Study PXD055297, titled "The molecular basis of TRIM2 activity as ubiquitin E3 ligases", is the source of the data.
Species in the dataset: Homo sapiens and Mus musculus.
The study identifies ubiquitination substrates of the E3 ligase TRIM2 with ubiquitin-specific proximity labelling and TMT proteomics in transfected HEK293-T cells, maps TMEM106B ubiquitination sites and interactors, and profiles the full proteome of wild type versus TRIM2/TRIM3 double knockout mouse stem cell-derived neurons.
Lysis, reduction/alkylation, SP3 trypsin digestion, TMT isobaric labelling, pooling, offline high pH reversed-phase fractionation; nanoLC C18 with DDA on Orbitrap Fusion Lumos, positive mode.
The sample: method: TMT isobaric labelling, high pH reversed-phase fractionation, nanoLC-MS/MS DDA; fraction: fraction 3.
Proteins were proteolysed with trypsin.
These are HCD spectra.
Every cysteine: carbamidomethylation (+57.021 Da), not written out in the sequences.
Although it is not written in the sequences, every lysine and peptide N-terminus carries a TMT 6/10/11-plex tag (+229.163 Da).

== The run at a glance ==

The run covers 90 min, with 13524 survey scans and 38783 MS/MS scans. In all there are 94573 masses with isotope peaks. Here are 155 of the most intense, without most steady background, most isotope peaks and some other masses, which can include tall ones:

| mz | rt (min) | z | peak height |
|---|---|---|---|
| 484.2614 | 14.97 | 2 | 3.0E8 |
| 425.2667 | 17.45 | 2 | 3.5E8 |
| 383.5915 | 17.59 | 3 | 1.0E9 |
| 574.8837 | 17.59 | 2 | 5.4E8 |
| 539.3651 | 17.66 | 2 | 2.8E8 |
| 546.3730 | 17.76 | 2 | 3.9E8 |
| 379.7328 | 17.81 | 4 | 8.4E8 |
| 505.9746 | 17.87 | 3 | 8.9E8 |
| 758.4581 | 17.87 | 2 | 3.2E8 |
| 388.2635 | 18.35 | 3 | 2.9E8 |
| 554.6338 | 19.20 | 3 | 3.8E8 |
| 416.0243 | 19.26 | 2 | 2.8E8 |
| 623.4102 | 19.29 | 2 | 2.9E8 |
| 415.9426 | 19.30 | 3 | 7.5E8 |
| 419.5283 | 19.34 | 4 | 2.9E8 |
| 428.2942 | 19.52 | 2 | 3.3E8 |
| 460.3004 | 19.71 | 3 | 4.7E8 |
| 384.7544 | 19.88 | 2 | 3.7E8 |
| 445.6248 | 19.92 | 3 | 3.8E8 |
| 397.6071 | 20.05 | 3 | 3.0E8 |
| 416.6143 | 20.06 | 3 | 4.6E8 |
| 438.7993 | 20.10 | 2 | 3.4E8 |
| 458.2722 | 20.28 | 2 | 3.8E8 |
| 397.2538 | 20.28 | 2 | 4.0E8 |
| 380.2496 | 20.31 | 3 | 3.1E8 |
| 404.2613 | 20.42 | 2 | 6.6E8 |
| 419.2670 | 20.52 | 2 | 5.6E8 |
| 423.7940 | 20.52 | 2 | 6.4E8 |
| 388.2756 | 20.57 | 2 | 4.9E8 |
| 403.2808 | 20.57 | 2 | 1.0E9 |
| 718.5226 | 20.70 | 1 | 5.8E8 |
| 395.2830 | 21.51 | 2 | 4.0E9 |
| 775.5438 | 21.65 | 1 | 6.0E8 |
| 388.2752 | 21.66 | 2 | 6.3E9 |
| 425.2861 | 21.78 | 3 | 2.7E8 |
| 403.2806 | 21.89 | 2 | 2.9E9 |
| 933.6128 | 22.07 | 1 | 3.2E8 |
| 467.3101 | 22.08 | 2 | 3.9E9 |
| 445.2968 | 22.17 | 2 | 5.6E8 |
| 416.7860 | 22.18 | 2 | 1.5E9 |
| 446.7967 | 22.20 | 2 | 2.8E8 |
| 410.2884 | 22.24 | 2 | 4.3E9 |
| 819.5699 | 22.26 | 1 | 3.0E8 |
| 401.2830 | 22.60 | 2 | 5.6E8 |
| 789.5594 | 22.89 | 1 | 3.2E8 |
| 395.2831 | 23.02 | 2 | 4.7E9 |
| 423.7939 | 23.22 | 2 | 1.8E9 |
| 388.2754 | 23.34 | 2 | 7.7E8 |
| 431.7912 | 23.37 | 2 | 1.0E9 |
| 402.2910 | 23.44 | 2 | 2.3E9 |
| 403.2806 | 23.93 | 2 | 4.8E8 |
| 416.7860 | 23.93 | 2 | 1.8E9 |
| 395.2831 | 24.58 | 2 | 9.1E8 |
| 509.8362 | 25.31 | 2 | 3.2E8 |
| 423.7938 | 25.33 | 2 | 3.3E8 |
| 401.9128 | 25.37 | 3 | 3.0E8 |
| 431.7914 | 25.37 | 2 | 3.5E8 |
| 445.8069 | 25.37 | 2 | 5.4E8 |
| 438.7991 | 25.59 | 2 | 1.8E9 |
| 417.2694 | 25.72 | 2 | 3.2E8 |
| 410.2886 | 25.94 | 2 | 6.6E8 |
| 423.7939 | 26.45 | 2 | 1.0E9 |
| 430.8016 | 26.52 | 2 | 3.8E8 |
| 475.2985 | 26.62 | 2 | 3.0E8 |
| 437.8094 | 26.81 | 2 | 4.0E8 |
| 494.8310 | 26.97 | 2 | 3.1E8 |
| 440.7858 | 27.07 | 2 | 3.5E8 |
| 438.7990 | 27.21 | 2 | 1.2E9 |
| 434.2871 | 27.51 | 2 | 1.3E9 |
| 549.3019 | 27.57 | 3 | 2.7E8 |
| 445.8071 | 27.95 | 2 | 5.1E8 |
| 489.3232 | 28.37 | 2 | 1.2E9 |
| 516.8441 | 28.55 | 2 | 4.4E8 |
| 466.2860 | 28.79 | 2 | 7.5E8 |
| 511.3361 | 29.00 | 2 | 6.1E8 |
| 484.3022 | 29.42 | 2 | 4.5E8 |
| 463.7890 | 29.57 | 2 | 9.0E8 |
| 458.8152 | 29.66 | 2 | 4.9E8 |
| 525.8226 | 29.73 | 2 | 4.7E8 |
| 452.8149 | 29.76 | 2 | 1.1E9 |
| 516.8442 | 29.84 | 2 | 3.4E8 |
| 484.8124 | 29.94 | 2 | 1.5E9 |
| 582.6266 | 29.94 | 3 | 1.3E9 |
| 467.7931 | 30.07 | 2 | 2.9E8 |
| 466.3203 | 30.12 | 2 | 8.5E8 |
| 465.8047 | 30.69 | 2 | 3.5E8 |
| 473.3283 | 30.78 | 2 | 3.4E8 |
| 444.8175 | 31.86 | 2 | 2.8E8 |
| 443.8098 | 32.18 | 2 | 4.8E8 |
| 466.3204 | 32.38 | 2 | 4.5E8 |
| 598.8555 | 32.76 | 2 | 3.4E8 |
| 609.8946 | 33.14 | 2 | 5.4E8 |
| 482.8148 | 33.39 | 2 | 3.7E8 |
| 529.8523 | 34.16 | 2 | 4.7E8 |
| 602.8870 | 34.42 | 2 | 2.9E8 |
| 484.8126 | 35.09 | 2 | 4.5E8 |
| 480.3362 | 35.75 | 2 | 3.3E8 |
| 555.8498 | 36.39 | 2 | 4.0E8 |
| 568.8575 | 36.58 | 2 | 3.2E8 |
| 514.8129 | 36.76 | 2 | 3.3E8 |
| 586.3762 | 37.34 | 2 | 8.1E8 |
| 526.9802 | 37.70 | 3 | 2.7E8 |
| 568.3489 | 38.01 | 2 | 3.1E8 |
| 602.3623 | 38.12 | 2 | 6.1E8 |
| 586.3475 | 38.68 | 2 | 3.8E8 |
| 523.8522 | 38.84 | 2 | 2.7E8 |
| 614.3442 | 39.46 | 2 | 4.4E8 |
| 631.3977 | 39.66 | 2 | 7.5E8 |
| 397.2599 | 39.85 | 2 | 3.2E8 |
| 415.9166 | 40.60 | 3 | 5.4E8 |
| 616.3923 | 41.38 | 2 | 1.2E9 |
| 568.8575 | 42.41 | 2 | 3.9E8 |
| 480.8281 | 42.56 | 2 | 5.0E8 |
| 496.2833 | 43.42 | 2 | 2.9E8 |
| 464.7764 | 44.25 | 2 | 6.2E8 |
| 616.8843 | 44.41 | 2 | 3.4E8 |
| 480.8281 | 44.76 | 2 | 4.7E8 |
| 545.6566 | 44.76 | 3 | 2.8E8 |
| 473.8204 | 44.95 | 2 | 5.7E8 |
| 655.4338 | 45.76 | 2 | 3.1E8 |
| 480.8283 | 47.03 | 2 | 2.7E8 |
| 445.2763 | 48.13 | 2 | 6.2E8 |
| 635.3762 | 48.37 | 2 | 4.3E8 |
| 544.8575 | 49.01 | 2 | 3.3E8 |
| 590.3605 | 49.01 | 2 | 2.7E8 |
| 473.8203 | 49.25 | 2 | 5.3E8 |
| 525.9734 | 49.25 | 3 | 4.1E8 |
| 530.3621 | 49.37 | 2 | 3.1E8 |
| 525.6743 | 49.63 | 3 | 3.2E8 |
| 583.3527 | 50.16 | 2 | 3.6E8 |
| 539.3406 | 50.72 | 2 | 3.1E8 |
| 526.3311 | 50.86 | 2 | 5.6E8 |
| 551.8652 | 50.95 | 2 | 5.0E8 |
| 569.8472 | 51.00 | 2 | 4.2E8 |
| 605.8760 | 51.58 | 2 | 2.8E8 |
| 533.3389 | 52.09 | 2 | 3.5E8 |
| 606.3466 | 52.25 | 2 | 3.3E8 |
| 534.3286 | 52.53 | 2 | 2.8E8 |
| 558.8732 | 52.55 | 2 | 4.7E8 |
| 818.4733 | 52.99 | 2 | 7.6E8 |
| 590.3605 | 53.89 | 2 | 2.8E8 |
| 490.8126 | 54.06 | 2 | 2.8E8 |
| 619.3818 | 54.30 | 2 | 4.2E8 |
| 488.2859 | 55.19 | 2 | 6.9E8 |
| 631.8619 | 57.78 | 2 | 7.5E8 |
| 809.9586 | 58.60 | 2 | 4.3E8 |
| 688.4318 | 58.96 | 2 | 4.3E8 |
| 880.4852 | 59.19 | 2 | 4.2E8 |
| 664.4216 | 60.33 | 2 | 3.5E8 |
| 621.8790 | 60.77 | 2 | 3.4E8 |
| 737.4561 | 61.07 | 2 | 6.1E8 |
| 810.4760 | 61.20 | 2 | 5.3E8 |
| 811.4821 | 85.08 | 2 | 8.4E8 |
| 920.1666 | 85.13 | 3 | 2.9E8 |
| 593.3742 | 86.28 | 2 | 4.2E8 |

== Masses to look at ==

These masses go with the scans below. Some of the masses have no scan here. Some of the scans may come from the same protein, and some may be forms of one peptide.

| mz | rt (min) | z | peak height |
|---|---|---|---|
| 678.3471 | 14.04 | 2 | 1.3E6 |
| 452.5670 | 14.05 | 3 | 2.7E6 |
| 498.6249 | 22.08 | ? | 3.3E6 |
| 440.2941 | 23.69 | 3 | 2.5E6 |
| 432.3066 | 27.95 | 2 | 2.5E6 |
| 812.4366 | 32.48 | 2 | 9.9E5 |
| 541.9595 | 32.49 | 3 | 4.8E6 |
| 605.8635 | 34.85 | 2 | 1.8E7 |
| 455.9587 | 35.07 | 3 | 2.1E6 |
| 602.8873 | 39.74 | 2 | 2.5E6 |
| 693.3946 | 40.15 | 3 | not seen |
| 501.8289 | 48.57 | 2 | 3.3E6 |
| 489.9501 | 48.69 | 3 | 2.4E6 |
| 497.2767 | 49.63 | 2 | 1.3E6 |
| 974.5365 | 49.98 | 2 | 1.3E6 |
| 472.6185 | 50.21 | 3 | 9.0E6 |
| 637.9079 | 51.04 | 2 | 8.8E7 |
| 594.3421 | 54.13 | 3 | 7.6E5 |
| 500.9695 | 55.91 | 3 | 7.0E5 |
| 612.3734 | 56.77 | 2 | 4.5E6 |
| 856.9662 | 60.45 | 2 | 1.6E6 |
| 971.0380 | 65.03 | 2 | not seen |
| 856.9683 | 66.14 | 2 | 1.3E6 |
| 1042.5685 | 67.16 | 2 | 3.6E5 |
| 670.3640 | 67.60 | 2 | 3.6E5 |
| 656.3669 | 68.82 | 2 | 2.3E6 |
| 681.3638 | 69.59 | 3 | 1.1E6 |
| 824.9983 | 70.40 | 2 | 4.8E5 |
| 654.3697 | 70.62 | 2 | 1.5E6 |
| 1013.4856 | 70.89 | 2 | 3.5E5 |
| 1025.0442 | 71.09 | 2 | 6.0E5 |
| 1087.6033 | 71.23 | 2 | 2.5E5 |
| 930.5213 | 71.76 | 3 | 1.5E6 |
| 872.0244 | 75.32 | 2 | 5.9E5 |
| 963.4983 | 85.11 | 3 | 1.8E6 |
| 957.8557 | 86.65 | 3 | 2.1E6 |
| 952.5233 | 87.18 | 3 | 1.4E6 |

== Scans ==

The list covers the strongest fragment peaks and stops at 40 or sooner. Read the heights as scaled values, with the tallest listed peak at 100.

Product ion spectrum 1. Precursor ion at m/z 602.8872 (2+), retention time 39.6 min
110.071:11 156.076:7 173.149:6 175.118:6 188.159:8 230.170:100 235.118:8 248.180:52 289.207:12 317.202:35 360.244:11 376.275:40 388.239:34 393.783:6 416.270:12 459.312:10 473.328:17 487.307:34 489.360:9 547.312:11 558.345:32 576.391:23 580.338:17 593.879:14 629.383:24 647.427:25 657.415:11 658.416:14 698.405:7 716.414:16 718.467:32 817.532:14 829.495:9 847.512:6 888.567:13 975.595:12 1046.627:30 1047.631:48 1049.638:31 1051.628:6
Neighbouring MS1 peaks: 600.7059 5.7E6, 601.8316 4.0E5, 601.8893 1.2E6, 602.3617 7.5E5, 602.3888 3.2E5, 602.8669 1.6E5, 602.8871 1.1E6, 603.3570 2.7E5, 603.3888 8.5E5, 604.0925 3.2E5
Peak labels:
y1 +K	376.275
y2 +L	489.360
y3 +S	576.391
y4 +A	647.427
y5 +A	718.467
y6 +V	817.532
y7 +A	888.567
b1 +S	317.202
b2 +A	388.239
b3 +V	487.307
b4 +A	558.345
b5 +A	629.383
b6 +S	716.414
b7 +L	829.495
b6-H2O	698.405
a1	289.207
a2	360.244
a3	459.312
p-H2O²⁺	593.879
tag ion	230.170
Likeliest peptide: SAVAASLK, 0.99
From: Superkiller complex protein 3 (Skic3, F8VPK0)

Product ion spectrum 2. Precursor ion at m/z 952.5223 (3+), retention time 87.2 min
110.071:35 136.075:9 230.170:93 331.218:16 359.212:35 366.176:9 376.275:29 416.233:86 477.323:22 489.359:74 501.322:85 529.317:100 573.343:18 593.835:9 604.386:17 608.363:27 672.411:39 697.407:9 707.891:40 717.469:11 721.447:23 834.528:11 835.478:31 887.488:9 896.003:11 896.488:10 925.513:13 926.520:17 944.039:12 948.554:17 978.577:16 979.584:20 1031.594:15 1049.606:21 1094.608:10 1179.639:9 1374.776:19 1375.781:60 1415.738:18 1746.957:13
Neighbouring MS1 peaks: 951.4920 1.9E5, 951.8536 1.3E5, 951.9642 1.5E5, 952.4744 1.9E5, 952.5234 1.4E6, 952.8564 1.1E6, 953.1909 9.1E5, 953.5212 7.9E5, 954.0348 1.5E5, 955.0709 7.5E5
Peak labels:
y1 +K	376.275
y2 +T	477.323
y3 +M	608.363
y4 +I	721.447
y5 +I	834.528
y8 +DTE	1179.639
b1 +E	359.212
b3 +TL	573.343
b4 +V	672.411
b5 +Y	835.478
b6 +L	948.554
b7 +T	1049.606
b8²⁺ +H	593.835
b10²⁺ +LD	707.891
b7-H2O	1031.594
a1	331.218
int(HLD)	366.176
Imm-H	110.071
Imm-Y	136.075
tag ion	230.170
Likeliest peptide: ETLVYLTHLDYVDTEIIMTK, 0.99
From: Exportin-1 (Xpo1, Q6P5F9)

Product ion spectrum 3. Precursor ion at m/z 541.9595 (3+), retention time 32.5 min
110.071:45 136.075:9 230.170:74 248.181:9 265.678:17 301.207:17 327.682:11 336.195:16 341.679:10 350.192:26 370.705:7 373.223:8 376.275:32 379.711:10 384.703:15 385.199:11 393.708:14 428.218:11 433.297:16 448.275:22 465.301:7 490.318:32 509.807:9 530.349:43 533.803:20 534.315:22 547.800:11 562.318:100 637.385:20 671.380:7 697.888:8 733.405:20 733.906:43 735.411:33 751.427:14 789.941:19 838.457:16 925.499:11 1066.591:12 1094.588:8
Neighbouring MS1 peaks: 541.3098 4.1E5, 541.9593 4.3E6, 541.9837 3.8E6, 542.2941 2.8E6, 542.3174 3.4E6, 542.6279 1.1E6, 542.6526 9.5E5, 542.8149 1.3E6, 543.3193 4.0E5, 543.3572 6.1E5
Peak labels:
y1 +K	376.275
y2 +N	490.318
y3 +F	637.385
y4 +N	751.427
y5 +S	838.457
y6 +S	925.499
b1 +A	301.207
b2 +F	448.275
b3 +N	562.318
b4²⁺ +H	350.192
b5²⁺ +S	393.708
b4-NH3²⁺	341.679
b5-H2O²⁺	384.703
b5-NH3²⁺	385.199
b6-H2O²⁺	428.218
Imm-H	110.071
tag ion	230.170
Likeliest peptide: AFNHSSNFNK, 0.99
From: Zinc finger and SCAN domain-containing protein 21 (Zscan21, Q07231)

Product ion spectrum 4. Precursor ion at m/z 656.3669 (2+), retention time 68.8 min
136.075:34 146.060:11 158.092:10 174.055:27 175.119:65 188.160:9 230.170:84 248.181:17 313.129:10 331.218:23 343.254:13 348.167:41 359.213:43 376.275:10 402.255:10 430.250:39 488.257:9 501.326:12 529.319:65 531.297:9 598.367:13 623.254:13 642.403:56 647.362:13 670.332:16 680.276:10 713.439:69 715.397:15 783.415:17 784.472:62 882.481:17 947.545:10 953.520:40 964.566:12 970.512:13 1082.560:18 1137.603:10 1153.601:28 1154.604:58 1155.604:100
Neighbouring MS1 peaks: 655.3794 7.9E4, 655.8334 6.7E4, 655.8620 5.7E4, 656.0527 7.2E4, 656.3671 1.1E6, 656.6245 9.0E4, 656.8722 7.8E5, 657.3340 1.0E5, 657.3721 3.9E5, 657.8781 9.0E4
Peak labels:
y1 +R	175.119
y5	670.332
y6 +L	783.415
y7 +V	882.481
y8 +A	953.520
b1 +E	359.213
b2 +A	430.250
b3 +V	529.319
b4 +L	642.403
b5 +A	713.439
b6 +A	784.472
b7 +Y	947.545
b8 +W(kyn)	1137.603
y1-NH3	158.092
y2-NH3	348.167
a1	331.218
a2	402.255
a3	501.326
p-H2O²⁺	647.362
Imm-Y	136.075
tag ion	230.170
Likeliest peptide: EAVLAAYW(kyn)R, 0.90
From: Fatty acid synthase (Fasn, P19096)

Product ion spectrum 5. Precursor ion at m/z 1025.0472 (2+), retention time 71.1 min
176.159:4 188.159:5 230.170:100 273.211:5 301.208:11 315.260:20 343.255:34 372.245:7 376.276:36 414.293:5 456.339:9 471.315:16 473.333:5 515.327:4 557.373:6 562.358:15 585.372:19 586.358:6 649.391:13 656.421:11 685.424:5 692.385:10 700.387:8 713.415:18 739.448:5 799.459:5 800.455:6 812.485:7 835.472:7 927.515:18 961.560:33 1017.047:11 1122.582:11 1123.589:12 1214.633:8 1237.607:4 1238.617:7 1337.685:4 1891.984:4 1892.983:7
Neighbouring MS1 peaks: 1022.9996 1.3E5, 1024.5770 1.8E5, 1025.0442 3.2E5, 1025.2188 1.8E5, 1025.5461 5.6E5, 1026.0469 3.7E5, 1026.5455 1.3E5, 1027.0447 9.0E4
Peak labels:
y1 +K	376.276
y2 +W	562.358
y3 +S	649.391
y4 +W	835.472
y7 +GTE	1122.582
y8 +N(deam)	1237.607
b1 +L	343.255
b2 +Q	471.315
b4 +NQ	713.415
b5 +V	812.485
b6 +N(deam)	927.515
b9 +GTE	1214.633
a1	315.260
a4	685.424
tag ion	230.170
y7 isotope	1123.589
Likeliest peptide: LQNQVN(deam)GTEWSWK, 0.99
From: Exportin-1 (Xpo1, Q6P5F9)

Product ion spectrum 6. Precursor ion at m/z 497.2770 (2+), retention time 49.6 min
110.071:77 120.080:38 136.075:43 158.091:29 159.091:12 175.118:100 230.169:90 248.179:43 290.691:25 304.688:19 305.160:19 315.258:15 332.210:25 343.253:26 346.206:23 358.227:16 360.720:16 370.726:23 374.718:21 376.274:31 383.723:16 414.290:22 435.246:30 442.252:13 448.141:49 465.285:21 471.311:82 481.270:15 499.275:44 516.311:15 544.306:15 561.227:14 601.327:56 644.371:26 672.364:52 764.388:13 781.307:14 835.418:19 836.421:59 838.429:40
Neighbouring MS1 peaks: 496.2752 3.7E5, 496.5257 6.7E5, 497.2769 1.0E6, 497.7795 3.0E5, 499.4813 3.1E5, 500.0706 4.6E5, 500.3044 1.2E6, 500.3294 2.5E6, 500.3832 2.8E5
Peak labels:
y1 +R	175.118
b2 +GA	358.227
b3 +W	544.306
b4 +G	601.327
b5 +A	672.364
y1-NH3	158.091
y2-NH3	305.160
a3	516.311
a5	644.371
Imm-F	120.080
Imm-W	159.091
tag ion	230.169
Likeliest peptide: GAWGAFR, 0.98
From: Fatty acid synthase (Fasn, P19096)

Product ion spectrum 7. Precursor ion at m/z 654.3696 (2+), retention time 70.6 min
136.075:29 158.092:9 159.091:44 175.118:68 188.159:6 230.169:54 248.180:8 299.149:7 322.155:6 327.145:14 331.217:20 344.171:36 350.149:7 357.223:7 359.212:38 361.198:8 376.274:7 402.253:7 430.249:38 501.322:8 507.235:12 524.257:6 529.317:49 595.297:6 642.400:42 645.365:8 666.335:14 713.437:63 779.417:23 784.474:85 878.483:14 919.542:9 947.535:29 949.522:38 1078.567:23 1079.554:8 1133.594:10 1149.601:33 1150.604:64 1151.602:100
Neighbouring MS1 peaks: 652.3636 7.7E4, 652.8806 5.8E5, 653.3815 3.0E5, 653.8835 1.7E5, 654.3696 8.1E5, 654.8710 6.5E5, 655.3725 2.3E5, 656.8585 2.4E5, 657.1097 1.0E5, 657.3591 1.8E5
Compared with scan 4, this peptide measures about 3.99 Da lighter. Recurring here: scan 4's b1, b2, b3, b4, b5, b6, b7 and y1. Shifted by that mass: scan 4's y5 to 666.335, y6 to 779.417, y7 to 878.483, y8 to 949.522.
Peak labels:
y1 +R	175.118
y2 +W	361.198
y3 +Y	524.257
y4 +A	595.297
y5 +A	666.335
y6 +L	779.417
y7 +V	878.483
y8 +A	949.522
b1 +E	359.212
b2 +A	430.249
b3 +V	529.317
b4 +L	642.400
b5 +A	713.437
b6 +A	784.474
b7 +Y	947.535
y1-NH3	158.092
y2-NH3	344.171
y3-NH3	507.235
a1	331.217
a2	402.253
a3	501.322
a7	919.542
p-H2O²⁺	645.365
int(YW-CO)	322.155
int(YW)	350.149
Imm-Y	136.075
Imm-W	159.091
tag ion	230.169
Likeliest peptide: EAVLAAYWR, 0.99
From: Fatty acid synthase (Fasn, P19096)

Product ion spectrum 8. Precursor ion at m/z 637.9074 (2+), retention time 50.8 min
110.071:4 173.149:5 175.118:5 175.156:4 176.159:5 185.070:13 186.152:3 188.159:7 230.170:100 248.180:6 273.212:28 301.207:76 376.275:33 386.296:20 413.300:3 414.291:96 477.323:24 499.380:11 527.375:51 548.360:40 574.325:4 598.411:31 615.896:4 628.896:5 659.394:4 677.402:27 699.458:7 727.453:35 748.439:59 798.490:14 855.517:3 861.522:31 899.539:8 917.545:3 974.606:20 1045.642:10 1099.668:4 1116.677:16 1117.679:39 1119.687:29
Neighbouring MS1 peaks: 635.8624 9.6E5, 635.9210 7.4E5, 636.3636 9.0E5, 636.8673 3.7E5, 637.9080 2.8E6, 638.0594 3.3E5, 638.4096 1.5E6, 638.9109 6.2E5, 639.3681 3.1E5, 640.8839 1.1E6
Peak labels:
y1 +K	376.275
y2 +T	477.323
y3 +A	548.360
y4 +E	677.402
y5 +A	748.439
y6 +I	861.522
y7 +L	974.606
b1 +A	301.207
b2 +L	414.291
b3 +I	527.375
b4 +A	598.411
b5 +E	727.453
b6 +A	798.490
b7 +T	899.539
y4-H2O	659.394
a1	273.212
a2	386.296
a3	499.380
a5	699.458
p-H2O²⁺	628.896
tag ion	230.170
Likeliest peptide: ALIAEATK, 0.99
From: Fatty acid synthase (Fasn, P19096)

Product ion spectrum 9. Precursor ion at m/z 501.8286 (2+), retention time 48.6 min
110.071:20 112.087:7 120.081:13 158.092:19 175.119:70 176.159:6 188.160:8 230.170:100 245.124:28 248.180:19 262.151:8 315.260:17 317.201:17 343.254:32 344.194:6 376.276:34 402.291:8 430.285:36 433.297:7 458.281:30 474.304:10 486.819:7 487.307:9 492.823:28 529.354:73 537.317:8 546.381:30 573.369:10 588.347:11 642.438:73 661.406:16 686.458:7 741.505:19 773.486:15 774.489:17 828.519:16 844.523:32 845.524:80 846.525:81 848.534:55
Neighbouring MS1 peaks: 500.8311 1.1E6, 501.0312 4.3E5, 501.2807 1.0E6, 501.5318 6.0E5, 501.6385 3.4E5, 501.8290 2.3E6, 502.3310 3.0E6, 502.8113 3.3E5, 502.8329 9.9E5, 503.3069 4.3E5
Peak labels:
y1 +R	175.119
y2 +S	262.151
y4 +LV	474.304
y5 +V	573.369
y6 +L	686.458
b1 +S	317.201
b2 +L	430.285
b3 +V	529.354
b4 +L	642.438
b5 +V	741.505
y1-NH3	158.092
y2-NH3	245.124
y3-NH3	344.194
a2	402.291
p-H2O²⁺	492.823
Imm-R-NH3	112.087
tag ion	230.170
Likeliest peptide: SLVLVSR, 0.99
From: Myotubularin-related protein 13 (Sbf2, E9PXF8) (or a close relative)

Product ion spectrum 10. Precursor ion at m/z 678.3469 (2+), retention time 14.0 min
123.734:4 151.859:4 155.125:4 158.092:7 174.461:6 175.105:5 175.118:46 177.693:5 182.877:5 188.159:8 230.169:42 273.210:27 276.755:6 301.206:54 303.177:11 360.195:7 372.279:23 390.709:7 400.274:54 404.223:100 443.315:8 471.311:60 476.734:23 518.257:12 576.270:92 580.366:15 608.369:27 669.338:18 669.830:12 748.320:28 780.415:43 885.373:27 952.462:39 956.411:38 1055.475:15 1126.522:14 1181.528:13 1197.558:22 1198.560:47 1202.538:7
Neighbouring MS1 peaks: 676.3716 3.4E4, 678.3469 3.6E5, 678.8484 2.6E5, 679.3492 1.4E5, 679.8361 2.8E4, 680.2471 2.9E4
Peak labels:
y1 +R	175.118
y2 +Q	303.177
y3 +T	404.223
y5 +GD	576.270
y7 +GD	748.320
y8 +H	885.373
y9 +A	956.411
y10 +V	1055.475
b1 +A	301.206
b2 +V	400.274
b3 +A	471.311
b4 +H	608.369
b6 +GD	780.415
b6²⁺	390.709
b8 +GD	952.462
b8²⁺	476.734
y1-NH3	158.092
b9-H2O²⁺	518.257
a1	273.210
a2	372.279
a3	443.315
p-H2O²⁺	669.338
p-NH3²⁺	669.830
tag ion	230.169
Likeliest peptide: AVAHGDGDTQR, 0.99
From: Fatty acid synthase (Fasn, P19096)

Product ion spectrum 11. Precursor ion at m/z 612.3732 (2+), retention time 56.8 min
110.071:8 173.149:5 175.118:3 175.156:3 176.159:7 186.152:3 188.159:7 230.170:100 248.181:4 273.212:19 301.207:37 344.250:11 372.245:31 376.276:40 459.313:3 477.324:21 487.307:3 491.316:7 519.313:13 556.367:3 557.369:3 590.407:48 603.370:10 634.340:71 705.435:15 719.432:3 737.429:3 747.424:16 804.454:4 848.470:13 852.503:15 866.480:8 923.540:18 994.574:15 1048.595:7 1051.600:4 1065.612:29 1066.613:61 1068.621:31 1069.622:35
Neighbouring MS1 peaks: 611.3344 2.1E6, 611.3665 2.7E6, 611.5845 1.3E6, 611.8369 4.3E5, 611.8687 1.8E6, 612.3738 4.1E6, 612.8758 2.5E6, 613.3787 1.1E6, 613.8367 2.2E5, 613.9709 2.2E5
Peak labels:
y1 +K	376.276
y2 +T	477.324
y3 +L	590.407
y4 +D	705.435
y5 +F	852.503
y6 +A	923.540
b1 +A	301.207
b2 +A	372.245
b3 +F	519.313
b4 +D	634.340
b5 +L	747.424
b6 +T	848.470
y2-H2O	459.313
a1	273.212
a2	344.250
a3	491.316
a5	719.432
p-H2O²⁺	603.370
tag ion	230.170
Likeliest peptide: AAFDLTK, 0.99
From: BRO1 domain-containing protein BROX (Brox, Q8K2Q7)

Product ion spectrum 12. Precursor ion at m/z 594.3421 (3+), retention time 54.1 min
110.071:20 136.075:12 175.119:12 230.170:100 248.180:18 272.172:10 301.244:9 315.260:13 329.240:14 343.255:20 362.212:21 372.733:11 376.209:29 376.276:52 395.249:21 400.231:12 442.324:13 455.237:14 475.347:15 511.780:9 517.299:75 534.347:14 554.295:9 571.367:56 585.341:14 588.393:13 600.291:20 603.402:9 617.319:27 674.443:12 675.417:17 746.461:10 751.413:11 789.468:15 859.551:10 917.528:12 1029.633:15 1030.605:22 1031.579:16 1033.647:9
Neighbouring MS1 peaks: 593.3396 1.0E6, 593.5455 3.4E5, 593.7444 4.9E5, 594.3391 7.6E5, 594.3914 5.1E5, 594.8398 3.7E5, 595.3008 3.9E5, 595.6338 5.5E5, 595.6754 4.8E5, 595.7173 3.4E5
Peak labels:
y1 +K	376.276
y2 +V	475.347
y3 +Q	603.402
y4 +A	674.443
y5 +D	789.468
y6 +Q	917.528
y7 +L	1030.605
b3 +S(-h2o)AF	517.299
b5 +PH	751.413
b5²⁺	376.209
b8²⁺ +LQD	554.295
Imm-H	110.071
tag ion	230.170
Likeliest peptide: S(-h2o)AFPHLQDAQVK, 0.85; else none of these, 0.15
From: Exportin-1 (Xpo1, Q6P5F9)

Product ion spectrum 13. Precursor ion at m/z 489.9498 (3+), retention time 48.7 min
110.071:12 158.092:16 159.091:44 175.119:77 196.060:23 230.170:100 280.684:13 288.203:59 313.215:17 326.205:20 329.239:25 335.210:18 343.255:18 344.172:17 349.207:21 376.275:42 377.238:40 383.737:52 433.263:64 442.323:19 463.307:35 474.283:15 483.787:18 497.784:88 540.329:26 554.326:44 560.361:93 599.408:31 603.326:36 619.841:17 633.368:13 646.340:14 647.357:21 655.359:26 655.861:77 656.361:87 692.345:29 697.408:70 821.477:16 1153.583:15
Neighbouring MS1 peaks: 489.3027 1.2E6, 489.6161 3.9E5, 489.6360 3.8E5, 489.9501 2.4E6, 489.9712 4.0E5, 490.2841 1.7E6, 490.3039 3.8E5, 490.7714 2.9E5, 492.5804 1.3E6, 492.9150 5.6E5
Peak labels:
y1 +R	175.119
y3 +LW	474.283
y4 +E	603.326
b3²⁺ +YKD	433.263
b4²⁺ +E	497.784
b5²⁺ +L	554.326
y1-NH3	158.092
y2-NH3	344.172
Imm-W	159.091
tag ion	230.170
Likeliest peptide: YKDELWR, 0.99
From: Ribosomal oxygenase 2 (Riox2, Q8CD15)

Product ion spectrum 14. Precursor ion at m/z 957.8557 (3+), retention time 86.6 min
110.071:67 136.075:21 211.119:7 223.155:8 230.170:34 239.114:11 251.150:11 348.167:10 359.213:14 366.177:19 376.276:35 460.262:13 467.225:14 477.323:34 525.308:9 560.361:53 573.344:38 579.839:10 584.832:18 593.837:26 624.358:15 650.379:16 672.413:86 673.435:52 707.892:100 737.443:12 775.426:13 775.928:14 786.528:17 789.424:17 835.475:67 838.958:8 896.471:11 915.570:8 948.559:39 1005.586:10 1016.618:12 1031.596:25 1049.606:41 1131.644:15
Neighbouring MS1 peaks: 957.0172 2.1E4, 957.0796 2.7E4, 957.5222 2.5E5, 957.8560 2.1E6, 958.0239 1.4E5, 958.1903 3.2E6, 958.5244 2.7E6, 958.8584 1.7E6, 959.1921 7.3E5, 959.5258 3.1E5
Relative to scan 2, this peptide measures about 16.00 Da heavier. The peaks in common include scan 2's b4, b5, b6, b7, b8²⁺, b10²⁺, y1 and y2. Shifted by that mass: scan 2's y3 to 624.358, y4 to 737.443.
Peak labels:
y1 +K	376.276
y2 +T	477.323
y3 +M(ox)	624.358
y4 +I	737.443
b1 +E	359.213
b2 +T	460.262
b3 +L	573.344
b4 +V	672.413
b5 +Y	835.475
b6 +L	948.559
b7 +T	1049.606
b8²⁺ +H	593.837
b9²⁺ +L	650.379
b10²⁺ +D	707.892
b11²⁺ +Y	789.424
b12²⁺ +V	838.958
b13²⁺ +D	896.471
y3-CH4SO	560.361
y5-CH4SO	786.528
y6-CH4SO	915.570
y7-CH4SO	1016.618
y8-CH4SO	1131.644
b7-H2O	1031.596
b8-H2O²⁺	584.832
int(TH-CO)	211.119
int(HL-CO)	223.155
int(TH)	239.114
int(HL)	251.150
int(HLD)	366.177
int(THLD)	467.225
Imm-H	110.071
Imm-Y	136.075
tag ion	230.170
Likeliest peptide: ETLVYLTHLDYVDTEIIM(ox)TK, 0.99
From: Exportin-1 (Xpo1, Q6P5F9)

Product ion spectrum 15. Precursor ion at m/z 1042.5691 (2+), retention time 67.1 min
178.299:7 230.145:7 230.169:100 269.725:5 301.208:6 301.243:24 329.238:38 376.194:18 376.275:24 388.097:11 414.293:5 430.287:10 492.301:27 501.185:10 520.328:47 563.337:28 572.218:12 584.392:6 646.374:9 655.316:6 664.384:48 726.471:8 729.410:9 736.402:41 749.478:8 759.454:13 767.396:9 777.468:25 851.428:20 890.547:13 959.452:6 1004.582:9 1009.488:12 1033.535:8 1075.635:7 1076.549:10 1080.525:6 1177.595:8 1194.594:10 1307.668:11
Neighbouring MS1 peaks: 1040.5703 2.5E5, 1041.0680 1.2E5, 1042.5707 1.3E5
Peak labels:
y1 +K	376.275
y3 +GS	520.328
y5 +TD	736.402
y6 +N(deam)	851.428
y8 +GT	1009.488
y9 +A	1080.525
y11 +LN	1307.668
b1 +V	329.238
b2 +Y	492.301
b3 +A	563.337
b4 +T	664.384
b5 +I	777.468
b6 +L	890.547
b8 +NA	1075.635
b4-H2O	646.374
b5-H2O	759.454
a1	301.243
a5	749.478
tag ion	230.169
Likeliest peptide: VYATILNAGTN(deam)TDGSK, 0.99
From: Fatty acid synthase (Fasn, P19096)

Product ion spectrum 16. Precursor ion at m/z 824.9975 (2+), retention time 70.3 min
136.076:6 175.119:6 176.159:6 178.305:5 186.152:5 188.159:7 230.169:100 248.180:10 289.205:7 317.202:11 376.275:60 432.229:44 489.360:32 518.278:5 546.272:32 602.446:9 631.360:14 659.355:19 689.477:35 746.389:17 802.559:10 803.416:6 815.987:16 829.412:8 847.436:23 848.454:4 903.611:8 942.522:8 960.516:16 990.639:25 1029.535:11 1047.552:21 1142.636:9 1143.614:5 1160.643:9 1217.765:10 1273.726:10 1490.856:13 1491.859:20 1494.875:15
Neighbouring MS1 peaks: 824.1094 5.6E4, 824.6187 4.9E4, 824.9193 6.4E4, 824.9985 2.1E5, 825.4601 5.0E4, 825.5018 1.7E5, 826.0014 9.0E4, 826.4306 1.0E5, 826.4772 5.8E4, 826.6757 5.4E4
Peak labels:
y1 +K	376.275
y2 +L	489.360
y3 +I	602.446
y4 +S	689.477
y5 +I	802.559
y6 +T	903.611
y7 +S	990.639
y9 +NI	1217.765
b1 +S	317.202
b2 +D	432.229
b3 +N	546.272
b4 +I	659.355
b5 +S	746.389
b6 +T	847.436
b7 +I	960.516
b8 +S	1047.552
b9 +I	1160.643
b10 +L	1273.726
b8-H2O	1029.535
b9-NH3	1143.614
a1	289.205
a3	518.278
a4	631.360
p-H2O²⁺	815.987
tag ion	230.169
Likeliest peptide: SDNISTISILK, 0.99
From: BBSome complex member BBS7 (Bbs7, Q8K2G4)

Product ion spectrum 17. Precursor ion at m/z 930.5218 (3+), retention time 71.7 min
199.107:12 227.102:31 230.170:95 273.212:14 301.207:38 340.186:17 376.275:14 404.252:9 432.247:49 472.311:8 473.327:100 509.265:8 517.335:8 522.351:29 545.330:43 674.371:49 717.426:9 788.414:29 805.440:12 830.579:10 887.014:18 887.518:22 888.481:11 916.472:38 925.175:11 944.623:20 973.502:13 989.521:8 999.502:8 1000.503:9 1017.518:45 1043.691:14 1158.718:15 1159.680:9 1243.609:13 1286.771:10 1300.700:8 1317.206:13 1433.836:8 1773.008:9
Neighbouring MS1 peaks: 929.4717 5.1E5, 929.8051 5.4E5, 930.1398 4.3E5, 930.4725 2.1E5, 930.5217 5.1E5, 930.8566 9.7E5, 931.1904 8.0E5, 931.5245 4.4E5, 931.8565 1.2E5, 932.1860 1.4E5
Peak labels:
y1 +K	376.275
y2 +P	473.327
y3 +K	830.579
y4 +N	944.623
y5 +V	1043.691
y5²⁺	522.351
y6 +D	1158.718
y7 +Q	1286.771
y8 +F	1433.836
y8²⁺	717.426
y11 +PEL	1773.008
y11²⁺	887.014
b1 +A	301.207
b2 +M	432.247
b3 +L	545.330
b4 +E	674.371
b5 +N	788.414
b6 +Q	916.472
b7 +T	1017.518
b9 +PE	1243.609
b7-H2O	999.502
b7-NH3	1000.503
a1	273.212
a2	404.252
a3	517.335
a6	888.481
a7	989.521
int(TP)	199.107
int(PE)	227.102
int(PEL)	340.186
tag ion	230.170
y11²⁺ isotope	887.518
Likeliest peptide: AMLENQTPELFQDVNKPK, 0.99
From: Fatty acid synthase (Fasn, P19096)

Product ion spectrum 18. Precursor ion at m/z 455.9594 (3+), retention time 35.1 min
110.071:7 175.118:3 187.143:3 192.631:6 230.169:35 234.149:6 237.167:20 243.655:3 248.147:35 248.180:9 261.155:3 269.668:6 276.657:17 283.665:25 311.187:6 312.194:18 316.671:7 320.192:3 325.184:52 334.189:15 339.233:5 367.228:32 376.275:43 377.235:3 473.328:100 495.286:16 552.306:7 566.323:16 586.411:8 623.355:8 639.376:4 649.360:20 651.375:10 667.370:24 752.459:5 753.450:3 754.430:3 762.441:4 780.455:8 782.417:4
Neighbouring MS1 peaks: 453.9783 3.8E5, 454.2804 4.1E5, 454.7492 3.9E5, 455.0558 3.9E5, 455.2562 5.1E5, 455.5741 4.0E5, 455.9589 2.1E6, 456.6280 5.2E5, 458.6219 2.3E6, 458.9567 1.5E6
Peak labels:
y1 +K	376.275
y2 +P	473.328
y2²⁺	237.167
y3 +L	586.411
b1 +H	367.228
b2 +Q	495.286
b2²⁺	248.147
b3 +A	566.323
b3²⁺	283.665
b4 +T	667.370
b4²⁺	334.189
b5 +I	780.455
b4-H2O	649.360
b4-H2O²⁺	325.184
b5-H2O	762.441
a1	339.233
a4	639.376
a5	752.459
Imm-H	110.071
tag ion	230.169
Likeliest peptide: HQATILPK, 0.99
From: Fatty acid synthase (Fasn, P19096)

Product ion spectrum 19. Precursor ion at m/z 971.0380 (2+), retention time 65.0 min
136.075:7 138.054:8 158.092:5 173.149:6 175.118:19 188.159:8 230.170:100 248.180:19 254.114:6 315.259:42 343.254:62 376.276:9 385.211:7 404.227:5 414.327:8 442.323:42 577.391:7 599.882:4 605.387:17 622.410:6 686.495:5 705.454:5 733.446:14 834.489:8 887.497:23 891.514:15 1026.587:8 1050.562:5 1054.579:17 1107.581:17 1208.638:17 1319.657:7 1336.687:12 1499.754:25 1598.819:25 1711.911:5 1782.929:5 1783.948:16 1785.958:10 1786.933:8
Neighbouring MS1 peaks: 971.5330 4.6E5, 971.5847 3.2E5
Peak labels:
y1 +R	175.118
y4 +SAA	404.227
y9	887.497
y10 +Y	1050.562
y11 +G	1107.581
y12 +T	1208.638
y13 +Q	1336.687
y14 +Y	1499.754
y15 +V	1598.819
b1 +I	343.254
b2 +V	442.323
b3 +Y	605.387
b4 +Q	733.446
b5 +T	834.489
b6 +G	891.514
b7 +Y	1054.579
y1-NH3	158.092
y13-NH3	1319.657
a1	315.259
a2	414.327
a3	577.391
a4	705.454
a7	1026.587
int(PSSI)	385.211
Imm-Y	136.075
tag ion	230.170
Likeliest peptide: IVYQTGYPSSIVSAAR, 0.99
From: Superkiller complex protein 3 (Skic3, F8VPK0)

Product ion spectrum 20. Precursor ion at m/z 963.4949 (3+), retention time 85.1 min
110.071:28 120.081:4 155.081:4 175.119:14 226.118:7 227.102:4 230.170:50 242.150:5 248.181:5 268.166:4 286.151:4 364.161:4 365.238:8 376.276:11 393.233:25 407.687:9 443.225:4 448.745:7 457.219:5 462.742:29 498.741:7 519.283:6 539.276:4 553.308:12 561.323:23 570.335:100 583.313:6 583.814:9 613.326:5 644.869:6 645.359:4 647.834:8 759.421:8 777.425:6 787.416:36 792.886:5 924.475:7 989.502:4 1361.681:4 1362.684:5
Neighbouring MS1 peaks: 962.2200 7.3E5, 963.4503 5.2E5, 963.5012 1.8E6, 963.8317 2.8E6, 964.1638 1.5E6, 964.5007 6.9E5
Peak labels:
y1 +R	175.119
y5	570.335
b1 +Y	393.233
b3 +PA	561.323
b5 +PE	787.416
b6 +H	924.475
b6²⁺	462.742
b7²⁺ +L	519.283
b8²⁺ +Q	583.313
b9²⁺ +E	647.834
y2-NH3	286.151
y5-NH3	553.308
b12-NH3²⁺	792.886
a1	365.238
a5	759.421
int(PG)	155.081
int(PE)	227.102
int(LQ)	242.150
int(PGL)	268.166
int(PEH)	364.161
Imm-H	110.071
Imm-F	120.081
tag ion	230.170
b8²⁺ isotope	583.814
Likeliest peptide: YPAPEHLQEYGSIFTGALDPGLQR, 0.90
From: WASH complex subunit 1 (Washc1, Q8VDD8)

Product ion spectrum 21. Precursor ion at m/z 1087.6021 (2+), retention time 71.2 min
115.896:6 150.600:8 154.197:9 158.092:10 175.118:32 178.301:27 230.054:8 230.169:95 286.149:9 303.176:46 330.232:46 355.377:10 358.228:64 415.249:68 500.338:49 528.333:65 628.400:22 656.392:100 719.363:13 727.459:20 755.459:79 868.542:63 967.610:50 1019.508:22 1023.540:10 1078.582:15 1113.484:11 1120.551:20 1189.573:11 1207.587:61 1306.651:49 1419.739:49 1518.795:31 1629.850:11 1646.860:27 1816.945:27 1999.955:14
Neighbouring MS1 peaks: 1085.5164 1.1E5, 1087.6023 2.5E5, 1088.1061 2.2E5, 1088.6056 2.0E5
Peak labels:
y1 +R	175.118
y3 +GA	303.176
y7	719.363
y10 +SNV	1019.508
y11 +T	1120.551
y12 +S	1207.587
y13 +V	1306.651
y14 +L	1419.739
y15 +V	1518.795
y16 +Q	1646.860
b1 +Q	358.228
b2 +G	415.249
b3 +I	528.333
b4 +Q	656.392
b5 +V	755.459
b6 +L	868.542
b7 +V	967.610
y1-NH3	158.092
y3-NH3	286.149
y12-H2O	1189.573
y16-NH3	1629.850
a1	330.232
a3	500.338
a4	628.400
a5	727.459
tag ion	230.169
Likeliest peptide: QGIQVLVSTSNVSSLEGAR, 0.99
From: Fatty acid synthase (Fasn, P19096)

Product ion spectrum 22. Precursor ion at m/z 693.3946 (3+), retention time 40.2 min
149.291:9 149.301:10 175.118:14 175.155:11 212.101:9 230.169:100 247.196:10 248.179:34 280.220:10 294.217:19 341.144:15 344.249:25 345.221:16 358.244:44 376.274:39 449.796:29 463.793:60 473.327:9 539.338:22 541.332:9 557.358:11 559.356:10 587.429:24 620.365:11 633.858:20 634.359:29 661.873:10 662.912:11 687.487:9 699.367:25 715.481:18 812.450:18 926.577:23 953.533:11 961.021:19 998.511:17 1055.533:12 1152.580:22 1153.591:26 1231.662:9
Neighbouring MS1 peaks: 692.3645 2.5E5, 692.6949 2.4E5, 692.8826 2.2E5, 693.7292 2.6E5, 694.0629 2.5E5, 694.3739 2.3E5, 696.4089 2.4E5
Peak labels:
y1 +K	376.274
y2 +Y	539.338
y3 +C	699.367
y4 +L	812.450
y6 +GE	998.511
y7 +G	1055.533
y8 +P	1152.580
b1 +K	587.429
b1²⁺	294.217
b2 +Q	715.481
b2²⁺	358.244
b4 +PN	926.577
b4²⁺	463.793
b8²⁺	633.858
a2	687.487
int(PN)	212.101
int(PGGE)	341.144
tag ion	230.169
b8²⁺ isotope	634.359
y8 isotope	1153.591
Likeliest peptide: KQPNPGGELCYK, 0.99
From: Tubulin--tyrosine ligase-like protein 12 (Ttll12, Q3UDE2)

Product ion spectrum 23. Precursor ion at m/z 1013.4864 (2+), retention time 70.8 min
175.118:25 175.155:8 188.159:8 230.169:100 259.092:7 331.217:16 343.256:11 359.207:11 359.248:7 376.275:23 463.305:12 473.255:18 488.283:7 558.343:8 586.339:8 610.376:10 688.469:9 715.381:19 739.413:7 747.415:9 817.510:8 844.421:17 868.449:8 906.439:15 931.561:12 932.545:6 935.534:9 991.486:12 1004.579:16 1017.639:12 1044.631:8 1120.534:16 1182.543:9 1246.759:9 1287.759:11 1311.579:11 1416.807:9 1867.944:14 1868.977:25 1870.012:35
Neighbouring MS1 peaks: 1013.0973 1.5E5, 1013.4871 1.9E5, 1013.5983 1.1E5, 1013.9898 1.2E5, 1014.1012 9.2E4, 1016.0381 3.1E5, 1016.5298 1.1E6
Peak labels:
y1 +R	175.118
y4 +EAI	488.283
y8	906.439
y10 +FE	1182.543
y11 +E	1311.579
b1 +E	359.207
b2 +N	473.255
b3 +I	586.339
b4 +E	715.381
b5 +E	844.421
b6 +F	991.486
b7 +E	1120.534
a1	331.217
a3	558.343
tag ion	230.169
Likeliest peptide: ENIEEFEMGTEEAIR, 0.99
From: Armadillo repeat-containing protein 6 (Armc6, Q8BNU0)

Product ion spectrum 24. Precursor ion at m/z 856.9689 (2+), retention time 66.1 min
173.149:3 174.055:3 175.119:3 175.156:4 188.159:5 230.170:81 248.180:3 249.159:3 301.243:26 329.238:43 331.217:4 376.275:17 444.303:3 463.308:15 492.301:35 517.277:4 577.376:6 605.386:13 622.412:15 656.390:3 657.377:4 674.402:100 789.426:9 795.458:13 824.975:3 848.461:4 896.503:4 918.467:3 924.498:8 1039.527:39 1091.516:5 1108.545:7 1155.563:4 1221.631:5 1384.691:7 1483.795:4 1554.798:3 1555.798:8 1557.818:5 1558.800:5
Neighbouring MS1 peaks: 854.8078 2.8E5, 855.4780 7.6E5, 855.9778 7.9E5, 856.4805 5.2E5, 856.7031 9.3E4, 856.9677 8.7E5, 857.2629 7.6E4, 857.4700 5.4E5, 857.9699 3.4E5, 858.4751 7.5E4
Peak labels:
y1 +K	376.275
y2 +S	463.308
y4 +PN	674.402
y5 +D	789.426
y6 +E	918.467
y7 +W(kyn)	1108.545
y8 +L	1221.631
y9 +Y	1384.691
b1 +V	329.238
b2 +Y	492.301
b3 +L	605.386
b4 +W(kyn)	795.458
b5 +E	924.498
b6 +D	1039.527
y4-H2O	656.390
y4-NH3	657.377
y7-NH3	1091.516
a1	301.243
a5	896.503
tag ion	230.170
Likeliest peptide: VYLW(kyn)EDPNSK, 0.90
From: Fatty acid synthase (Fasn, P19096)

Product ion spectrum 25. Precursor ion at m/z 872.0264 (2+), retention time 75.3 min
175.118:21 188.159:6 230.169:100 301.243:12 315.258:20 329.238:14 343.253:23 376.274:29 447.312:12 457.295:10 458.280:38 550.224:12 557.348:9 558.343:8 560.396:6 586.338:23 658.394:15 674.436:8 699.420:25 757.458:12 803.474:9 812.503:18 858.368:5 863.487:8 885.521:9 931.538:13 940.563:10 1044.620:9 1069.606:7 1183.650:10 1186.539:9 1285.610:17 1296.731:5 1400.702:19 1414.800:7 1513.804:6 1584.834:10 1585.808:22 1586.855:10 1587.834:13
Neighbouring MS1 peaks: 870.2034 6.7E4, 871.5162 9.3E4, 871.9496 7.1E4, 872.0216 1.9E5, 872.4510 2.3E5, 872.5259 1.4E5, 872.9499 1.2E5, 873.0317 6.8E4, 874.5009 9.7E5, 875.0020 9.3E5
Peak labels:
y1 +K	376.274
y2 +A	447.312
y3 +L	560.396
y4 +N	674.436
y5 +E	803.474
y6 +Q	931.538
y7 +I	1044.620
y10 +QEL	1414.800
b1 +V	329.238
b2 +Q	457.295
b3 +E	586.338
b4 +L	699.420
b5 +I	812.503
b6 +Q	940.563
b7 +E	1069.606
b8 +N	1183.650
b9 +L	1296.731
a1	301.243
a3	558.343
tag ion	230.169
Likeliest peptide: VQELIQENLAK, 0.99
From: Myotubularin-related protein 13 (Sbf2, E9PXF8)

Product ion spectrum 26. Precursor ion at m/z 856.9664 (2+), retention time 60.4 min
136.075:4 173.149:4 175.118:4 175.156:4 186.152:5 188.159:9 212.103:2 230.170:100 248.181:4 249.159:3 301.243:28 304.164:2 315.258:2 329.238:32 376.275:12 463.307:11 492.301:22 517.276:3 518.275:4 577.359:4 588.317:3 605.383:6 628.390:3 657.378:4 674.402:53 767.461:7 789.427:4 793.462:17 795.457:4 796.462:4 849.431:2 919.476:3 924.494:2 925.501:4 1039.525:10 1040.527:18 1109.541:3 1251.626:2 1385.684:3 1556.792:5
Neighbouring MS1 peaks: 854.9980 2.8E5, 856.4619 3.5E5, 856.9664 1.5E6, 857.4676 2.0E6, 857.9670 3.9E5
Same precursor as scan 24, but 6 min earlier. The peaks in common include scan 24's b3, b4, b5, b6, y1, y2, y4 and y5.
Peak labels:
y1 +K	376.275
y2 +S	463.307
y4 +PN	674.402
y5 +D	789.427
b1 +V	329.238
b2 +Y	492.301
b3 +L	605.383
b4 +W(kyn)	795.457
b5 +E	924.494
b6 +D	1039.525
y4-NH3	657.378
a1	301.243
a4	767.461
int(PN)	212.103
int(LW(kyn))	304.164
Imm-Y	136.075
tag ion	230.170
Likeliest peptide: VYLW(kyn)EDPNSK, 0.90
From: Fatty acid synthase (Fasn, P19096)

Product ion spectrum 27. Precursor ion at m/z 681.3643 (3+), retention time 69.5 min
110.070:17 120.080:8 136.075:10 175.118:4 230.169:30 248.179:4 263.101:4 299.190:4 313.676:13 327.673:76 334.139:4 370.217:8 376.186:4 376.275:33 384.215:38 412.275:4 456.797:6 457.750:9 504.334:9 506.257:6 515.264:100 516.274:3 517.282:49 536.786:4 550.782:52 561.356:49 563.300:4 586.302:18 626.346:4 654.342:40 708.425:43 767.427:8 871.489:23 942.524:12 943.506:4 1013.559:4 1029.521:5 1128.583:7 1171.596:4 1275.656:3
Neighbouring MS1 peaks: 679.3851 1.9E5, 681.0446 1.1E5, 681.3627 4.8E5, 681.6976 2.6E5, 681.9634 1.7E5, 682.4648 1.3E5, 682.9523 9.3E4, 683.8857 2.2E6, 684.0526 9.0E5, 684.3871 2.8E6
Peak labels:
y1 +K	376.275
y2 +Q	504.334
y3 +G	561.356
y4 +F	708.425
y5 +Y	871.489
y6 +A	942.524
y7 +A	1013.559
y8 +D	1128.583
y9 +F	1275.656
b3 +TAD	517.282
b4 +H	654.342
b4²⁺	327.673
b5 +L	767.427
b5²⁺	384.215
b6²⁺ +F	457.750
b7 +D	1029.521
b7²⁺	515.264
b8²⁺ +A	550.782
b9 +A	1171.596
b9²⁺	586.302
b7-H2O²⁺	506.257
a4	626.346
int(FD)	263.101
int(FDA)	334.139
int(LFD)	376.186
Imm-H	110.070
Imm-F	120.080
Imm-Y	136.075
tag ion	230.169
Likeliest peptide: TADHLFDAAYFGQK, 0.99
From: DNA-directed RNA polymerase III subunit RPC1 (POLR3A, O14802, Homo sapiens)

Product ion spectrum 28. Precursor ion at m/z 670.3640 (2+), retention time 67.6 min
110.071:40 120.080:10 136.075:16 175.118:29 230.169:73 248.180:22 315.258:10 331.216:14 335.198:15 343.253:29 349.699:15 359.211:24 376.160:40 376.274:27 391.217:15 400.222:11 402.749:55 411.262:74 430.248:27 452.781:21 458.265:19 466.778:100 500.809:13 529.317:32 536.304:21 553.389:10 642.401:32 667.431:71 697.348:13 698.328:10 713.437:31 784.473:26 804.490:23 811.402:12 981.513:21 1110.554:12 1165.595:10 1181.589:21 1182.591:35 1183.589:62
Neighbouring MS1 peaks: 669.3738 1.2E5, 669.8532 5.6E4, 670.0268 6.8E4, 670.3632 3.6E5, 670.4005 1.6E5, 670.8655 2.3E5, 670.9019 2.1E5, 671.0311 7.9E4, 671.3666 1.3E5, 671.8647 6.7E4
Relative to scan 7, this peptide measures about 31.99 Da heavier. Shared peaks include that scan's b1, b2, b3, b4, b5, b6 and y1. Shifted by that mass: that scan's y5 to 698.328, y6 to 811.402, y8 to 981.513.
Peak labels:
y1 +R	175.118
y5	698.328
y6 +L	811.402
y8 +AV	981.513
b1 +E	359.211
b2 +A	430.248
b3 +V	529.317
b4 +L	642.401
b5 +A	713.437
b6 +A	784.473
b8 +YW(diox)	1165.595
y2-NH3	376.160
a1	331.216
Imm-Y	136.075
tag ion	230.169
Likeliest peptide: EAVLAAYW(diox)R, 0.90
From: Fatty acid synthase (Fasn, P19096)

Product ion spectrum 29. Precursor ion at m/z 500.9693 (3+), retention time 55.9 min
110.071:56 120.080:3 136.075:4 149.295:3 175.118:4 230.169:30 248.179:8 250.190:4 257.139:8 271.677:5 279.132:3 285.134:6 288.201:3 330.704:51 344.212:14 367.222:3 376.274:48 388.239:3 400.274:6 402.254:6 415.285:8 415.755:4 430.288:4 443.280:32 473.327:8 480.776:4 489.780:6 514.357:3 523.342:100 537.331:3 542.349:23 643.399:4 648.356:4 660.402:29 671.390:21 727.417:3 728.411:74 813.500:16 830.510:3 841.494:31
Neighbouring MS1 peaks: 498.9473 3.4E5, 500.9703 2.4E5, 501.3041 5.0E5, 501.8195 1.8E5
Peak labels:
y1 +K	376.274
y2 +F	523.342
y3 +H	660.402
y3²⁺	330.704
y5 +GI	830.510
y5²⁺	415.755
b1 +N	344.212
b2 +V	443.280
b3 +V	542.349
b4 +E	671.390
b5 +G	728.411
b6 +I	841.494
b7²⁺ +H	489.780
b7-H2O²⁺	480.776
a2	415.285
a3	514.357
a4	643.399
a6	813.500
int(HF-CO)	257.139
int(HF)	285.134
Imm-H	110.071
Imm-F	120.080
tag ion	230.169
Likeliest peptide: NVVEGIHFK, 0.99
From: Desmoglein-2 (Dsg2, O55111)

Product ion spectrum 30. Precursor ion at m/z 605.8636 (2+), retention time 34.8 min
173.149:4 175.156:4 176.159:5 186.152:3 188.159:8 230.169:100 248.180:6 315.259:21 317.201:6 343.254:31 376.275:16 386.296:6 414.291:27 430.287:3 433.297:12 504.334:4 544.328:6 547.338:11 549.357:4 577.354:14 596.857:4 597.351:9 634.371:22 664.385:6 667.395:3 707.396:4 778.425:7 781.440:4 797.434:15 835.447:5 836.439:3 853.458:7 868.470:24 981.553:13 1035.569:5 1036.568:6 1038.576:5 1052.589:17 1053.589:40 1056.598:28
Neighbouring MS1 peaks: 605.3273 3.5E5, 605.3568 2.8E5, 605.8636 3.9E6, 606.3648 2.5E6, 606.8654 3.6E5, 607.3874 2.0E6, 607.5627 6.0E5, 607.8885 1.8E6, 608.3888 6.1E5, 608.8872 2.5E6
Peak labels:
y1 +K	376.275
y2 +G	433.297
y3 +N	547.338
y4 +S	634.371
y5 +Y	797.434
y6 +A	868.470
b1 +L	343.254
b2 +A	414.291
b3 +Y	577.354
b4 +S	664.385
b5 +N	778.425
b6 +G	835.447
a1	315.259
a2	386.296
a3	549.357
p-H2O²⁺	596.857
p-NH3²⁺	597.351
tag ion	230.169
Likeliest peptide: LAYSNGK, 0.99
From: Exportin-1 (Xpo1, Q6P5F9)

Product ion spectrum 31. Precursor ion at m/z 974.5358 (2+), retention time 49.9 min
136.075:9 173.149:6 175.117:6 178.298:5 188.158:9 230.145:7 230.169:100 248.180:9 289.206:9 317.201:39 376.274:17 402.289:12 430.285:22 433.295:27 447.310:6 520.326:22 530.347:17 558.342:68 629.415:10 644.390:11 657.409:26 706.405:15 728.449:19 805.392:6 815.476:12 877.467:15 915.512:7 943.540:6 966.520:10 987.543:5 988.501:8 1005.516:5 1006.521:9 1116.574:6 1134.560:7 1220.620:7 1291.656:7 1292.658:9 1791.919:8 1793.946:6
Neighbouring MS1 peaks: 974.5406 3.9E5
Peak labels:
y1 +K	376.274
y2 +G	433.295
y3 +S	520.326
y4 +W	706.405
y6 +GN	877.467
y7 +Q	1005.516
y9 +SQ	1220.620
y10 +A	1291.656
b1 +S	317.201
b2 +L	430.285
b3 +Q	558.342
b4 +V	657.409
b5 +A	728.449
b6 +S	815.476
b7 +Q	943.540
y7-NH3	988.501
y8-NH3	1116.574
a1	289.206
a2	402.289
a3	530.347
a4	629.415
tag ion	230.169
y10 isotope	1292.658
Likeliest peptide: SLQVASQQGNWSGK, 0.99
From: Superkiller complex protein 3 (Skic3, F8VPK0)

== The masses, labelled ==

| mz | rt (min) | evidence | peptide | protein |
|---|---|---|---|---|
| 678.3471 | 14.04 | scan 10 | AVAHGDGDTQR | Fasn |
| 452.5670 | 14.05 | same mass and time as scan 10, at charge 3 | AVAHGDGDTQR | Fasn |
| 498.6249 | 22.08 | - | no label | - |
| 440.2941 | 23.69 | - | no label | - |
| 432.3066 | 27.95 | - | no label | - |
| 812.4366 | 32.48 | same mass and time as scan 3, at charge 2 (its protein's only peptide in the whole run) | AFNHSSNFNK | Zscan21 (rests on one peptide) |
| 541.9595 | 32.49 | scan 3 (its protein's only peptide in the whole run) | AFNHSSNFNK | Zscan21 (rests on one peptide) |
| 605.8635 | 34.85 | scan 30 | LAYSNGK | Xpo1 |
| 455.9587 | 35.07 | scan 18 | HQATILPK | Fasn |
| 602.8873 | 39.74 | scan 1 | SAVAASLK | Skic3 |
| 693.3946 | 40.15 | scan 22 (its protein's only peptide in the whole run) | KQPNPGGELCYK | Ttll12 (rests on one peptide) |
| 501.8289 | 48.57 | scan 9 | SLVLVSR | Sbf2 (or a close relative) |
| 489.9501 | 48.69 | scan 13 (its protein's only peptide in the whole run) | YKDELWR | Riox2 (rests on one peptide) |
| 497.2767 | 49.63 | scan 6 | GAWGAFR | Fasn |
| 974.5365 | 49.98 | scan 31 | SLQVASQQGNWSGK | Skic3 |
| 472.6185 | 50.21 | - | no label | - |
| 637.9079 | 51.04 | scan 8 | ALIAEATK | Fasn |
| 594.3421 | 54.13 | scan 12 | S(-h2o)AFPHLQDAQVK | Xpo1 |
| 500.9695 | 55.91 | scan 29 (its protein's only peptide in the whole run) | NVVEGIHFK | Dsg2 (rests on one peptide) |
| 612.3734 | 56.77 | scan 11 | AAFDLTK | Brox |
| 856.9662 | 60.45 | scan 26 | VYLW(kyn)EDPNSK | Fasn |
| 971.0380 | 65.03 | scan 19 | IVYQTGYPSSIVSAAR | Skic3 |
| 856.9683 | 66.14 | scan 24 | VYLW(kyn)EDPNSK | Fasn |
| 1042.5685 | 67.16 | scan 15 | VYATILNAGTN(deam)TDGSK | Fasn |
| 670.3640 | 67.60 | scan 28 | EAVLAAYW(diox)R | Fasn |
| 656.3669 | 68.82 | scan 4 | EAVLAAYW(kyn)R | Fasn |
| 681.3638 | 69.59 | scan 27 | TADHLFDAAYFGQK | POLR3A |
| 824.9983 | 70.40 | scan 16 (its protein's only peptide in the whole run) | SDNISTISILK | Bbs7 (rests on one peptide) |
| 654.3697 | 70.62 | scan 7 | EAVLAAYWR | Fasn |
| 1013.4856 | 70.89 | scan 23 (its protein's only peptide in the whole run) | ENIEEFEMGTEEAIR | Armc6 (rests on one peptide) |
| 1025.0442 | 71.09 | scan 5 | LQNQVN(deam)GTEWSWK | Xpo1 |
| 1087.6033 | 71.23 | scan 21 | QGIQVLVSTSNVSSLEGAR | Fasn |
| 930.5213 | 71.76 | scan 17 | AMLENQTPELFQDVNKPK | Fasn |
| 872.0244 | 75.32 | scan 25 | VQELIQENLAK | Sbf2 |
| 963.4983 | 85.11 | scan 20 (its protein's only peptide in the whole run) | YPAPEHLQEYGSIFTGALDPGLQR | Washc1 (rests on one peptide) |
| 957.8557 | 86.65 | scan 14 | ETLVYLTHLDYVDTEIIM(ox)TK | Xpo1 |
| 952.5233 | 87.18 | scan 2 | ETLVYLTHLDYVDTEIIMTK | Xpo1 |

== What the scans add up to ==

- Scans 1, 19 and 31: 3 peptides of Superkiller complex protein 3 (Skic3, F8VPK0). These scans cover residues 1304-1311, 1425-1438 and 1507-1522 of its 1563 residues.
- Scans 2, 5, 12, 14 and 30: 4 peptides of Exportin-1 (Xpo1, Q6P5F9). These scans cover residues 306-312, 459-478, 480-492 and 984-995 of its 1071 residues.
- Scans 4, 6, 7, 8, 10, 15, 17, 18, 21, 24, 26 and 28: 9 peptides of Fatty acid synthase (Fasn, P19096). These scans cover residues 242-257, 598-606, 920-927, 958-967, 1502-1508, 1928-1954, 1971-1988 and 2109-2119 of its 2504 residues.
- Scans 9 and 25: 2 peptides of Myotubularin-related protein 13 (Sbf2, E9PXF8). These scans cover residues 120-126 and 501-511 of its 1872 residues. 1 of the peptides could also come from a close relative.